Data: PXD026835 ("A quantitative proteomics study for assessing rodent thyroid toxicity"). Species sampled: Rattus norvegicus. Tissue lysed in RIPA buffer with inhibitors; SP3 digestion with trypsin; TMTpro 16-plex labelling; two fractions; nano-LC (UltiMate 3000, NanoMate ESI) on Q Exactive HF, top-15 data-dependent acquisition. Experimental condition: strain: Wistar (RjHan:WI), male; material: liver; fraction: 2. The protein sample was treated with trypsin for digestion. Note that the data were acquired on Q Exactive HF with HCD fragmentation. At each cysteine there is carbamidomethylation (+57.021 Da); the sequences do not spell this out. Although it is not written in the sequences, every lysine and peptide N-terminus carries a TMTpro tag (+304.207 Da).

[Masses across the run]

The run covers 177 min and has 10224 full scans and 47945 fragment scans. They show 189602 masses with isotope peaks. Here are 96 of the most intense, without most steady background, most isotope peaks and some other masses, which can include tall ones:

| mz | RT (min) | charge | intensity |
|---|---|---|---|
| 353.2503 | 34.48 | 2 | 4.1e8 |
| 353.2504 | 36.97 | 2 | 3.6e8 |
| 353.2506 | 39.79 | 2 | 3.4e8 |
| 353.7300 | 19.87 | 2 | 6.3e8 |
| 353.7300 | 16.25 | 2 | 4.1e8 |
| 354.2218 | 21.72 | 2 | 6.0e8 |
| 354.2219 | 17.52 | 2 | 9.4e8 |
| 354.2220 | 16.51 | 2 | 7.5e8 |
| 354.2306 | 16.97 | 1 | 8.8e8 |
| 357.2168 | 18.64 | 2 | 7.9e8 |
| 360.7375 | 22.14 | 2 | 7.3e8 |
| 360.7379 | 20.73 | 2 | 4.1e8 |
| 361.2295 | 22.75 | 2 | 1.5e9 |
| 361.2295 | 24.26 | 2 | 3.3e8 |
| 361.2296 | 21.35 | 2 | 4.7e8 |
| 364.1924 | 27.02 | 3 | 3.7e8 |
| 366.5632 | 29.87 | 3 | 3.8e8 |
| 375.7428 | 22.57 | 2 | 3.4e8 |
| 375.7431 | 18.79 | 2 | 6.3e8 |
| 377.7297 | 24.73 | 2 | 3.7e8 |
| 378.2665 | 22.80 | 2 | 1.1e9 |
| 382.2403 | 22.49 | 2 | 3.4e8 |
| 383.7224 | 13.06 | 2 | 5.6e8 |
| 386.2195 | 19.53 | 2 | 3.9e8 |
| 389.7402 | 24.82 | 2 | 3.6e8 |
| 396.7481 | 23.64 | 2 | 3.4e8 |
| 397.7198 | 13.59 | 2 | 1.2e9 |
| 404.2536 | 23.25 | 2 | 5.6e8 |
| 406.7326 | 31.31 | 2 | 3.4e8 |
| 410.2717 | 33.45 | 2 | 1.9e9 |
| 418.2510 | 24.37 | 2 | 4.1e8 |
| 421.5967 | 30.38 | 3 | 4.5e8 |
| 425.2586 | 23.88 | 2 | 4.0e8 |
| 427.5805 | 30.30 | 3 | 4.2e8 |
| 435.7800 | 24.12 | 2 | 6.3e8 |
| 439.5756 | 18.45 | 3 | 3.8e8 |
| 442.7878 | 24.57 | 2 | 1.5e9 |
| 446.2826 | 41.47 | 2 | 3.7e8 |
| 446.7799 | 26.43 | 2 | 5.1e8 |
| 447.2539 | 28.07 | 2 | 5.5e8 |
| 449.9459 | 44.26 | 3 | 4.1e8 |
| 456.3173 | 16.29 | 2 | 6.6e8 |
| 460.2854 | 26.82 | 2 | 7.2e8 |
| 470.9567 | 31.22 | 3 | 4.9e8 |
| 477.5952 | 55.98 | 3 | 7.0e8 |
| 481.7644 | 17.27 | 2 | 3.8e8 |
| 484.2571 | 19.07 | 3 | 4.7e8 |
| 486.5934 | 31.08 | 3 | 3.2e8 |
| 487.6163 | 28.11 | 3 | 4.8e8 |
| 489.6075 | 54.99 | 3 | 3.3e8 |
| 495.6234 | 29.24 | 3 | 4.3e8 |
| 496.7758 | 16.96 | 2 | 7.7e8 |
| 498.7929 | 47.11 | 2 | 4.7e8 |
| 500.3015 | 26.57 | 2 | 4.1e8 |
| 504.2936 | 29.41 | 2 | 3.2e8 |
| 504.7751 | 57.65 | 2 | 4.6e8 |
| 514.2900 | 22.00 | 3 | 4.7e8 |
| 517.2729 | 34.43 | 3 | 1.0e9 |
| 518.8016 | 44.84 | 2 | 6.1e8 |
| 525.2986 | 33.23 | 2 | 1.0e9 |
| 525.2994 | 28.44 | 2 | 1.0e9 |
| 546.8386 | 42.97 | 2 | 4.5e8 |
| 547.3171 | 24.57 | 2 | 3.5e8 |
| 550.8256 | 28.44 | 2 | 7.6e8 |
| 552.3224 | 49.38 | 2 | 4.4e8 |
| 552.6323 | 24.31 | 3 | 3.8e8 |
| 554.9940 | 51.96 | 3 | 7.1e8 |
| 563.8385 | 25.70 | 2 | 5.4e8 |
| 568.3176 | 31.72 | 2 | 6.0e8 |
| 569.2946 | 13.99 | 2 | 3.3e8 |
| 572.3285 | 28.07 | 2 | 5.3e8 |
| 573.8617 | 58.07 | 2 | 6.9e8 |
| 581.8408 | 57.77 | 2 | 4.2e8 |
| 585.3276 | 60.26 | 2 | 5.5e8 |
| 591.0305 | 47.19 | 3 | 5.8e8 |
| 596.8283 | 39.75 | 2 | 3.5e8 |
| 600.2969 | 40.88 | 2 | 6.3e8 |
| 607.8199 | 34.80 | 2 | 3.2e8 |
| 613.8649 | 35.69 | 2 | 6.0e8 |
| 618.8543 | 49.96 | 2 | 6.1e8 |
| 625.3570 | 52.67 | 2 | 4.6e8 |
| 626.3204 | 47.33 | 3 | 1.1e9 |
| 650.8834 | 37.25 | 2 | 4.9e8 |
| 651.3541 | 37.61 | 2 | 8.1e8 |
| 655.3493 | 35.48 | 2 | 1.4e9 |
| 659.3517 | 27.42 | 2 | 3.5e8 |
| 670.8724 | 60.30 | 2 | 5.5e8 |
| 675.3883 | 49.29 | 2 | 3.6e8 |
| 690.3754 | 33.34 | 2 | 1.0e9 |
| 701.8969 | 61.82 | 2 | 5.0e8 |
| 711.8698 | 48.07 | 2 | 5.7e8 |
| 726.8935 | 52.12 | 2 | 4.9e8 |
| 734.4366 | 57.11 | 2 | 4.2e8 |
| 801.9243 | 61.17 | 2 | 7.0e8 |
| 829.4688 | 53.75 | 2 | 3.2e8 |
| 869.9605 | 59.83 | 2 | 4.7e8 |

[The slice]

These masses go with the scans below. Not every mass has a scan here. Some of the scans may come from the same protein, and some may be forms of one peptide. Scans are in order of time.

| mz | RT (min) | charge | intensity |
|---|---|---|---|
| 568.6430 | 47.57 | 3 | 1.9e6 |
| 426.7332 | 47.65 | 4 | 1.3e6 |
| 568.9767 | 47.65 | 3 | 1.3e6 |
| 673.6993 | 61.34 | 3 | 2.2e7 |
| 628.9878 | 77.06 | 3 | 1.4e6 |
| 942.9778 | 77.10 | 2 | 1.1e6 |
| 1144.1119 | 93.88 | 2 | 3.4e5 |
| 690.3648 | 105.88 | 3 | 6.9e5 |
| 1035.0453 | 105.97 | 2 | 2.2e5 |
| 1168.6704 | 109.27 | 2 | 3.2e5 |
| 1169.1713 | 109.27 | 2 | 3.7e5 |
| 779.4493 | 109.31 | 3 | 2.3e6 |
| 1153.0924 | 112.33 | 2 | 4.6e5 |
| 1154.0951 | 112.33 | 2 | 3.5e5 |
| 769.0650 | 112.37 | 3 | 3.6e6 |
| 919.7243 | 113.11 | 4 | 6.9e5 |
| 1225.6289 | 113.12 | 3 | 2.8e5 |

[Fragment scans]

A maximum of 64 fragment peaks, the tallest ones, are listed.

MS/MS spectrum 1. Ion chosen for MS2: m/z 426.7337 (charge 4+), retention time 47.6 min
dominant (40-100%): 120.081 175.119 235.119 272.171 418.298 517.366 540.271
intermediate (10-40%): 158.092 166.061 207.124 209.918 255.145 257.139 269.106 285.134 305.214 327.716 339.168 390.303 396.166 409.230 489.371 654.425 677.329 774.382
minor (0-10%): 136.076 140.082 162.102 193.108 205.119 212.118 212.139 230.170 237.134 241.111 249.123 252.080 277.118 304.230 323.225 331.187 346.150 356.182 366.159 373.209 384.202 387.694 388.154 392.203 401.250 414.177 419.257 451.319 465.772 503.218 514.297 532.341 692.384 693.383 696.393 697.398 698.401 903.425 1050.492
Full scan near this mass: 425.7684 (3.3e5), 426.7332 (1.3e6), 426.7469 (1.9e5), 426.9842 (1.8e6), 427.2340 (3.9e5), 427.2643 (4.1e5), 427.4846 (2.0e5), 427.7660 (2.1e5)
Peak annotations: {"418.298": "b1", "517.366": "b2", "272.171": "y2", "120.081": "imm F", "175.119": "y1", "540.271": "y4", "235.119": "int. PH", "390.303": "a1", "305.214": "cleaved tag", "409.230": "y3", "327.716": "b3(2+)", "774.382": "y6", "207.124": "int. PH-CO", "255.145": "y2-NH3", "339.168": "y5(2+)", "269.106": "int. HM", "285.134": "int. HF", "396.166": "int. HFE-H2O", "677.329": "y5", "654.425": "b3", "257.139": "int. HF-CO", "158.092": "y1-NH3", "489.371": "a2", "387.694": "y6(2+)", "237.134": "int. VH", "249.123": "int. FE-CO", "392.203": "y3-NH3", "366.159": "int. PHM", "277.118": "int. FE", "241.111": "int. HM-CO", "1050.492": "y8", "465.772": "b5(2+)", "903.425": "y7", "205.119": "y3(2+)", "503.218": "int. PHMH", "414.177": "int. HFE", "514.297": "b6(2+)", "384.202": "int. VHF", "401.250": "b4(2+)"}
Proposed peptide: LVHFEPHMHPR, 99%
From: RCG20363, isoform CRA_a (Mtarc1, A6JGP5)

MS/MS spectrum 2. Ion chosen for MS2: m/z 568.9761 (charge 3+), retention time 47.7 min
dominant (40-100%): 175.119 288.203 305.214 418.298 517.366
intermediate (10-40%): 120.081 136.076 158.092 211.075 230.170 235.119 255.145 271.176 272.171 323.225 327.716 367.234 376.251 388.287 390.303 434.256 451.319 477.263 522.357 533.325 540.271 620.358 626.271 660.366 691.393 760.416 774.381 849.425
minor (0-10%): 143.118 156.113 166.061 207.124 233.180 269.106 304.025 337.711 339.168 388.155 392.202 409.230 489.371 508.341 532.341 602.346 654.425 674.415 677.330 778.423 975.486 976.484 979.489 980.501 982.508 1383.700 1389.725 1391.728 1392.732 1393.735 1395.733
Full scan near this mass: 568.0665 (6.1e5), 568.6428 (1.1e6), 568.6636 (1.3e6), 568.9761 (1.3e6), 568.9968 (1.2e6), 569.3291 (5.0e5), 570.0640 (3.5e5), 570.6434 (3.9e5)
Peak annotations: {"175.119": "y1", "517.366": "b2", "418.298": "b1", "305.214": "cleaved tag", "120.081": "imm F", "774.381": "y6", "158.092": "y1-NH3", "272.171": "y2", "390.303": "a1", "327.716": "b3(2+)", "540.271": "y4", "255.145": "y2-NH3", "409.230": "y3", "654.425": "b3", "339.168": "y5(2+)", "677.330": "y5", "489.371": "a2", "392.202": "y3-NH3"}
Proposed peptide: LVHFEPHMHPR at M+1, 99%
From: RCG20363, isoform CRA_a (Mtarc1, A6JGP5)

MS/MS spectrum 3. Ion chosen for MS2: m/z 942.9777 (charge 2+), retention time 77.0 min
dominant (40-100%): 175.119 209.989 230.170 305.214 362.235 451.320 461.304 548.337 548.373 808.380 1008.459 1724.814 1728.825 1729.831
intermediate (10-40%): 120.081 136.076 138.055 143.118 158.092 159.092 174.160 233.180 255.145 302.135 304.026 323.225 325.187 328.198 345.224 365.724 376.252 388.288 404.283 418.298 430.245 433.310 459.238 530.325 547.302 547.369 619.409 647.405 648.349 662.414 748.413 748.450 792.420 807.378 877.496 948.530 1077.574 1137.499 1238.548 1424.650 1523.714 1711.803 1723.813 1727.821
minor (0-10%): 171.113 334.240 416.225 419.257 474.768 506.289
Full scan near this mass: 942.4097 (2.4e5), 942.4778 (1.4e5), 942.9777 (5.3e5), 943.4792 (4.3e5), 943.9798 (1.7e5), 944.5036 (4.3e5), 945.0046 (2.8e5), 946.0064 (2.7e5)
Peak annotations: {"175.119": "y1", "305.214": "cleaved tag", "362.235": "b1", "1008.459": "y9", "548.337": "b3", "808.380": "y7", "461.304": "b2", "433.310": "a2", "647.405": "b4", "1424.650": "y13", "158.092": "y1-NH3", "1238.548": "y11", "877.496": "b6", "948.530": "b7", "547.302": "y5", "648.349": "y6", "530.325": "b3-H2O", "345.224": "y3", "748.450": "b5", "459.238": "y4-NH3", "328.198": "y3-NH3", "1523.714": "y14", "619.409": "a4", "302.135": "int. TEA", "1137.499": "y10", "1077.574": "b8", "334.240": "a1"}
Proposed peptide: GVSVTEAECTAMGLR, 99%
From: RCG20363, isoform CRA_a (Mtarc1, A6JGP5)

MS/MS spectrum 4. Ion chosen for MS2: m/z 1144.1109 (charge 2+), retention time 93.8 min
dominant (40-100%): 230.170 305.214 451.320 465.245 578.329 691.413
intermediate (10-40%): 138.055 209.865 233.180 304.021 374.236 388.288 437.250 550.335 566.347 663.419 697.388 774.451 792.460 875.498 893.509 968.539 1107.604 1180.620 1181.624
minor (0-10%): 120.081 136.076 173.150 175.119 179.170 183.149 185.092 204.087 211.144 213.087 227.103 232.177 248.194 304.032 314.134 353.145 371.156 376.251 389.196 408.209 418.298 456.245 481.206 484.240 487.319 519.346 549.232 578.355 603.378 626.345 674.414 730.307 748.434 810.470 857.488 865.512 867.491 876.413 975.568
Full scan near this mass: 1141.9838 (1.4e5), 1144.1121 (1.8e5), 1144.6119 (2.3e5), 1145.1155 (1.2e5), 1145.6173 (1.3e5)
Peak annotations: {"465.245": "b1", "451.320": "y1", "578.329": "b2", "691.413": "b3", "305.214": "cleaved tag", "792.460": "b4", "550.335": "a2", "566.347": "y2", "697.388": "y3", "437.250": "a1", "1107.604": "b7", "1181.624": "y8 isotope", "875.498": "b5-H2O", "1180.620": "y8", "663.419": "a3", "968.539": "y6", "774.451": "b4-H2O", "893.509": "b5", "867.491": "y5", "213.087": "int. DP", "371.156": "int. PDTG", "185.092": "int. DP-CO", "484.240": "int. PDTGI", "865.512": "a5", "314.134": "int. PDT", "810.470": "y4"}
Proposed peptide: CLLTTVDPDTGIMDK, 99%
From: RCG20363, isoform CRA_a (Mtarc1, A6JGP5)

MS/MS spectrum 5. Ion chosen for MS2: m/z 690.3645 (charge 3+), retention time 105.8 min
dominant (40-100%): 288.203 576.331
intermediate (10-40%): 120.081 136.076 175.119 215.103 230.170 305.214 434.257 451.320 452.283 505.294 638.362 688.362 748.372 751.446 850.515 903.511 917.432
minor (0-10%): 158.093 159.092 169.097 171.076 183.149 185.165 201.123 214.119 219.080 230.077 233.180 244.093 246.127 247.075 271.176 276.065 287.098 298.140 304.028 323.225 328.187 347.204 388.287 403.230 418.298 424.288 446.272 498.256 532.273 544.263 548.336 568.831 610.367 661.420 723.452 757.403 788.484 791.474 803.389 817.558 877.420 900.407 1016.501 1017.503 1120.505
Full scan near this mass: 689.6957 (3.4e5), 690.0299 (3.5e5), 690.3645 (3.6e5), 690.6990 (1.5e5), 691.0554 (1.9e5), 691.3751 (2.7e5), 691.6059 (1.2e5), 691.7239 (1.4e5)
Peak annotations: {"751.446": "b3", "175.119": "y1", "638.362": "b2", "452.283": "b1", "120.081": "imm F", "305.214": "cleaved tag", "850.515": "b4", "748.372": "y7", "610.367": "a2", "158.093": "y1-NH3", "877.420": "y8", "159.092": "imm W", "1120.505": "y10", "347.204": "y3", "723.452": "a3", "424.288": "a1", "446.272": "y4"}
Proposed peptide: FWLVVNEEGNMVTAR, 99%
From: RCG20363, isoform CRA_a (Mtarc1, A6JGP5)

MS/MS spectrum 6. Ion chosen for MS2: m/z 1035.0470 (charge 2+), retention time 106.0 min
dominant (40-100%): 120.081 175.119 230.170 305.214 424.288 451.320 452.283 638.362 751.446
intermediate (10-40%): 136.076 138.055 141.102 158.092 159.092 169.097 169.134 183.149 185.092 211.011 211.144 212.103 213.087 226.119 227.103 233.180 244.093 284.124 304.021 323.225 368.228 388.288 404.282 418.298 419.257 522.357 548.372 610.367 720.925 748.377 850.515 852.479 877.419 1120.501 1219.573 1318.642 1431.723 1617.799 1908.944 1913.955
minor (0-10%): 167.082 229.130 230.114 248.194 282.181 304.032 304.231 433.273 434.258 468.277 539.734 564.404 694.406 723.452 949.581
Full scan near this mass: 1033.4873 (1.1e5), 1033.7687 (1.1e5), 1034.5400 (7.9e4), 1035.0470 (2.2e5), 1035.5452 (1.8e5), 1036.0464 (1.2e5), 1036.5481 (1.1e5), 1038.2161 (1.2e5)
The same neutral mass as scan 5, in a different charge state and at about the same time. Recurring here: scan 5's b1, b2, b3, b4, y1, y7, y8 and y10.
Peak annotations: {"452.283": "b1", "305.214": "cleaved tag", "175.119": "y1", "751.446": "b3", "638.362": "b2", "424.288": "a1", "120.081": "imm F", "748.377": "y7", "850.515": "b4", "1219.573": "y11", "610.367": "a2", "1318.642": "y12", "877.419": "y8", "159.092": "imm W", "1431.723": "y13", "158.092": "y1-NH3", "1120.501": "y10", "1617.799": "y14", "244.093": "int. NE", "949.581": "b5", "723.452": "a3", "229.130": "y2-NH3"}
Proposed peptide: FWLVVNEEGNMVTAR, 99%
From: RCG20363, isoform CRA_a (Mtarc1, A6JGP5)

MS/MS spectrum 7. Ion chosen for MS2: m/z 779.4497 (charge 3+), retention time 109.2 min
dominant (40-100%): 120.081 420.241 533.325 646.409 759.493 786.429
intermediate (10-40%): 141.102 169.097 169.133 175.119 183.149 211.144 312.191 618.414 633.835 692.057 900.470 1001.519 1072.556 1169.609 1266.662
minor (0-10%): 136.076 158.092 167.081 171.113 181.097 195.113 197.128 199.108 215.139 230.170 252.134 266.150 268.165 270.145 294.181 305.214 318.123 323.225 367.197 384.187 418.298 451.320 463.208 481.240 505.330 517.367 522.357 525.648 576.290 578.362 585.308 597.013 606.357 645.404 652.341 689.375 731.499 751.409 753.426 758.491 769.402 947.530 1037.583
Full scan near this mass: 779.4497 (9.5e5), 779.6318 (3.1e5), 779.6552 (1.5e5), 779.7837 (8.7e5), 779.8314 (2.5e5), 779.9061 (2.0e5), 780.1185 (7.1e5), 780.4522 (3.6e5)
Peak annotations: {"646.409": "b3", "759.493": "b4", "533.325": "b2", "786.429": "y6", "420.241": "b1", "183.149": "int. LP-CO", "1169.609": "y10", "1266.662": "y11", "211.144": "int. LP", "633.835": "y11(2+)", "618.414": "a3", "169.097": "int. PA", "1001.519": "y8", "175.119": "y1", "1072.556": "y9", "141.102": "int. PA-CO", "900.470": "y7", "312.191": "int. PIT", "294.181": "int. PIT-H2O", "731.499": "a4", "576.290": "y4", "171.113": "int. TP-CO", "305.214": "cleaved tag", "270.145": "int. PAT", "215.139": "int. IT", "505.330": "a2", "481.240": "int. PPATN", "197.128": "int. IT-H2O", "463.208": "y3", "384.187": "int. PATN", "199.108": "int. TP", "266.150": "int. PPA", "252.134": "int. PAT-H2O", "181.097": "int. TP-H2O", "195.113": "int. PP", "769.402": "y6-NH3", "158.092": "y1-NH3", "585.308": "y10(2+)", "689.375": "y5", "318.123": "y2-NH3", "367.197": "int. TPPA"}
Proposed peptide: DLLLPITPPATNPLLQCR, 99%
From: RCG20363, isoform CRA_a (Mtarc1, A6JGP5)

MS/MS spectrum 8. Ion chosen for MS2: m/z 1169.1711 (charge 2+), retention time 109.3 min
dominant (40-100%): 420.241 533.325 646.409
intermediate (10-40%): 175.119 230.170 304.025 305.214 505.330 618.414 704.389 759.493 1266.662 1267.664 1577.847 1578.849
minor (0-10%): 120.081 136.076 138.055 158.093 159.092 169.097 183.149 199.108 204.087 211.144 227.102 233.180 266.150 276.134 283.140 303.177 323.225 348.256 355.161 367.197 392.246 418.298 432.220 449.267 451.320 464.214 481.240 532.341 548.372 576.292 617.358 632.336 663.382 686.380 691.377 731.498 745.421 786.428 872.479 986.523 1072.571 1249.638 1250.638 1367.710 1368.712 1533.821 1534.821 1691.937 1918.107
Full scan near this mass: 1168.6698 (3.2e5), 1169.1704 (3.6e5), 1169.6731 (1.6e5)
Peak annotations: {"646.409": "b3", "420.241": "b1", "533.325": "b2", "759.493": "b4", "1578.849": "y14 isotope", "618.414": "a3", "1267.664": "y11 isotope", "1266.662": "y11", "1577.847": "y14", "505.330": "a2", "175.119": "y1", "305.214": "cleaved tag", "786.428": "y6", "183.149": "int. LP-CO", "731.498": "a4", "211.144": "int. LP", "481.240": "int. PPATN", "169.097": "int. PA", "199.108": "int. TP", "1250.638": "y11-NH3 isotope", "1249.638": "y11-NH3", "158.093": "y1-NH3", "392.246": "a1", "1368.712": "y12 isotope", "266.150": "int. PPA", "367.197": "int. TPPA", "576.292": "y4", "1367.710": "y12"}
Proposed peptide: DLLLPITPPATNPLLQCR at M+1, 98%
From: RCG20363, isoform CRA_a (Mtarc1, A6JGP5)

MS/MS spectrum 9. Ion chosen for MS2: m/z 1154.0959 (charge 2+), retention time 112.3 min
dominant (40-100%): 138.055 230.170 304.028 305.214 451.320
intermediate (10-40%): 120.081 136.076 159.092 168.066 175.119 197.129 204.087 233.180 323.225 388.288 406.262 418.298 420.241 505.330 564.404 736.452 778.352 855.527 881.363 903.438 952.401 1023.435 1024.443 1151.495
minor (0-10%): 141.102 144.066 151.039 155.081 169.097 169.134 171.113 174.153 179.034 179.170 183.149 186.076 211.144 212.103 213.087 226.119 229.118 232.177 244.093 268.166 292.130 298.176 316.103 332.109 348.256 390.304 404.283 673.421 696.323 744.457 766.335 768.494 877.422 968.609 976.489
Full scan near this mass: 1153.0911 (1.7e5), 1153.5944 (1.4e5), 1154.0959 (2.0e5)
Peak annotations: {"451.320": "y1", "305.214": "cleaved tag", "420.241": "b1", "564.404": "y2", "120.081": "imm F", "881.363": "b5", "159.092": "imm W", "1024.443": "b7 isotope", "855.527": "y5", "952.401": "b6", "1151.495": "b8", "1023.435": "b7", "768.494": "y4", "766.335": "b4", "968.609": "y6", "292.130": "int. SGF"}
Proposed peptide: DCGEDAAQWISGFLK at M+2, 99%
From: RCG20363, isoform CRA_a (Mtarc1, A6JGP5)

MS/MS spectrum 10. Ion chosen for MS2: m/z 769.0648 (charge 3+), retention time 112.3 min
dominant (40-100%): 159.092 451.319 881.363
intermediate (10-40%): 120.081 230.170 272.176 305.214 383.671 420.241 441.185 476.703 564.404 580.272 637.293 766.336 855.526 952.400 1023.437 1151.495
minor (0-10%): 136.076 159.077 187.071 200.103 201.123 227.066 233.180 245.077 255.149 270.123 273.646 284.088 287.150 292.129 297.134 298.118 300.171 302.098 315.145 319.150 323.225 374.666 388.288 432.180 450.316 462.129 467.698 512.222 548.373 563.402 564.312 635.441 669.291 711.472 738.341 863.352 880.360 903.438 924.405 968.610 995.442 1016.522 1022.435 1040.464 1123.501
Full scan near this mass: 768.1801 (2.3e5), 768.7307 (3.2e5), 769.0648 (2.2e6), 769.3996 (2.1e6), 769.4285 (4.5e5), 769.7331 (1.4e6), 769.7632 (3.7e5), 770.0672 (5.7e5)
Peak annotations: {"159.092": "imm W", "451.319": "y1", "881.363": "b5", "1151.495": "b8", "564.404": "y2", "952.400": "b6", "1023.437": "b7", "855.526": "y5", "120.081": "imm F", "420.241": "b1", "580.272": "b2", "637.293": "b3", "766.336": "b4", "272.176": "int. WI-CO", "305.214": "cleaved tag", "187.071": "int. GE", "711.472": "y3", "200.103": "int. AQ", "302.098": "int. GED", "1123.501": "a8", "968.610": "y6", "245.077": "int. ED", "292.129": "int. SGF", "201.123": "int. IS", "462.129": "int. CGED", "287.150": "int. QW-CO", "315.145": "int. QW", "995.442": "a7", "284.088": "int. GED-H2O", "738.341": "a4", "227.066": "int. ED-H2O", "924.405": "a6", "159.077": "int. GE-CO", "300.171": "int. WI", "863.352": "b5-H2O"}
Proposed peptide: DCGEDAAQWISGFLK, 99%
From: RCG20363, isoform CRA_a (Mtarc1, A6JGP5)

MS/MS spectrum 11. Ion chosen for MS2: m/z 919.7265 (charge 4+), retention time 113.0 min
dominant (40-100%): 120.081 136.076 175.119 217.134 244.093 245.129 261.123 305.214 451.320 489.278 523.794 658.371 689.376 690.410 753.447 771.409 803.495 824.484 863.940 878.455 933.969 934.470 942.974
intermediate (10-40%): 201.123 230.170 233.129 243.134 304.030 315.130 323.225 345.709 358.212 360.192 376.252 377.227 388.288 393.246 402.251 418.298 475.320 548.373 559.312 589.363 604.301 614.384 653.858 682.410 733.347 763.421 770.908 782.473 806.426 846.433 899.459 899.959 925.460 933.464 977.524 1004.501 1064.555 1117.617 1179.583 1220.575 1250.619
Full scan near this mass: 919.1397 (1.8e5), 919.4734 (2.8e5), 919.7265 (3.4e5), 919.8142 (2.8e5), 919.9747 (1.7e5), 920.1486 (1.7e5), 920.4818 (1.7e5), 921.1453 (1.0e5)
Peak annotations: {"934.470": "b15-H2O(2+) isotope", "863.940": "b13(2+)", "689.376": "b10(2+)", "136.076": "imm Y", "933.969": "b15-H2O(2+)", "942.974": "b15(2+)", "120.081": "imm F", "489.278": "y4", "305.214": "cleaved tag", "175.119": "y1", "771.409": "b11(2+) isotope", "770.908": "b11(2+)", "899.959": "b14(2+) isotope", "933.464": "y8", "806.426": "b12(2+)", "1220.575": "y11", "376.252": "b1", "653.858": "b9(2+)", "899.459": "b14(2+)", "733.347": "y6", "1004.501": "y9", "604.301": "y5", "358.212": "int. PFL", "846.433": "y7"}
Proposed peptide: ASFRPTDQVAYADASPFLVLSEASLEDLNSR at M+2, 99%
From: RCG20363, isoform CRA_a (Mtarc1, A6JGP5)

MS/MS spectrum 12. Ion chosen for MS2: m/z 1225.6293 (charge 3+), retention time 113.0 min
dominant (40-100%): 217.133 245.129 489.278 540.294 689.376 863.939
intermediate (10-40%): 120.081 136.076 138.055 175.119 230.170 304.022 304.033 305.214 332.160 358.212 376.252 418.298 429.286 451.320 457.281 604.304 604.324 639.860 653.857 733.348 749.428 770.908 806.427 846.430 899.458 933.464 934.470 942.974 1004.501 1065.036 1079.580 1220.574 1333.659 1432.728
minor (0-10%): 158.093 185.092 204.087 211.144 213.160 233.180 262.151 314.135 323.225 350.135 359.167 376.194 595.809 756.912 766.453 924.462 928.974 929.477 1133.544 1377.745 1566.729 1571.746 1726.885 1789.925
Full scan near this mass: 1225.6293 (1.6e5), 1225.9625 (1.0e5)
Peak annotations: {"863.939": "b13(2+)", "489.278": "y4", "245.129": "int. PF", "540.294": "b7(2+)", "217.133": "int. PF-CO", "689.376": "b10(2+)", "1220.574": "y11", "358.212": "int. PFL", "770.908": "b11(2+)", "1333.659": "y12", "942.974": "b15(2+)", "934.470": "y8 isotope", "899.458": "b14(2+)", "1004.501": "y9", "653.857": "b9(2+)", "1079.580": "b7", "120.081": "imm F", "933.464": "y8", "806.427": "b12(2+)", "136.076": "imm Y", "749.428": "b4-NH3", "175.119": "y1", "604.324": "b8(2+)", "332.160": "int. SPF", "376.252": "b1", "604.304": "y5", "1065.036": "b17(2+)", "846.430": "y7", "1432.728": "y13", "733.348": "y6", "457.281": "int. PFLV", "305.214": "cleaved tag", "1133.544": "y10", "1377.745": "b10", "1726.885": "b13", "359.167": "y3-NH3", "185.092": "int. SP", "766.453": "b4", "1789.925": "y16", "376.194": "y3", "158.093": "y1-NH3", "350.135": "int. YAD", "213.160": "int. LV", "262.151": "y2", "595.809": "b8-NH3(2+)", "314.135": "int. PTD"}
Proposed peptide: ASFRPTDQVAYADASPFLVLSEASLEDLNSR at M+1, 99%
From: RCG20363, isoform CRA_a (Mtarc1, A6JGP5)

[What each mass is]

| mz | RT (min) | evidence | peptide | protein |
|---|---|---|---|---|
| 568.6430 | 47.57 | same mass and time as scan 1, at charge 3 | LVHFEPHMHPR | Mtarc1 |
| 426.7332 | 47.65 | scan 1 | LVHFEPHMHPR | Mtarc1 |
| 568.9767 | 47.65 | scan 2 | LVHFEPHMHPR at M+1 | Mtarc1 |
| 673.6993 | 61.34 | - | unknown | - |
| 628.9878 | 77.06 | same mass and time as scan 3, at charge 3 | GVSVTEAECTAMGLR | Mtarc1 |
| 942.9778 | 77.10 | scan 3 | GVSVTEAECTAMGLR | Mtarc1 |
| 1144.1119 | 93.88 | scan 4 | CLLTTVDPDTGIMDK | Mtarc1 |
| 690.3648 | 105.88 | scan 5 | FWLVVNEEGNMVTAR | Mtarc1 |
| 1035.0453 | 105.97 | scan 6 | FWLVVNEEGNMVTAR | Mtarc1 |
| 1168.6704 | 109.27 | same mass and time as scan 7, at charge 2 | DLLLPITPPATNPLLQCR | Mtarc1 |
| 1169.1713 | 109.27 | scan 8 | DLLLPITPPATNPLLQCR at M+1 | Mtarc1 |
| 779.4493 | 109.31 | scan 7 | DLLLPITPPATNPLLQCR | Mtarc1 |
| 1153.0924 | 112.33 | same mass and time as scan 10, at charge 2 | DCGEDAAQWISGFLK | Mtarc1 |
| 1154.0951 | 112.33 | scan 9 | DCGEDAAQWISGFLK at M+2 | Mtarc1 |
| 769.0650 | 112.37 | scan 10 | DCGEDAAQWISGFLK | Mtarc1 |
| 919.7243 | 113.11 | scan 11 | ASFRPTDQVAYADASPFLVLSEASLEDLNSR at M+2 | Mtarc1 |
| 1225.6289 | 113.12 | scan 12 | ASFRPTDQVAYADASPFLVLSEASLEDLNSR at M+1 | Mtarc1 |

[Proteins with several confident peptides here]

- Scans 1, 2, 3, 4, 5, 6, 7, 8, 9, 10, 11 and 12: 7 peptides of RCG20363, isoform CRA_a (Mtarc1, A6JGP5). These scans cover residues 74-88, 96-110, 136-153, 163-177, 183-193, 200-230 and 276-290 of its 339 residues.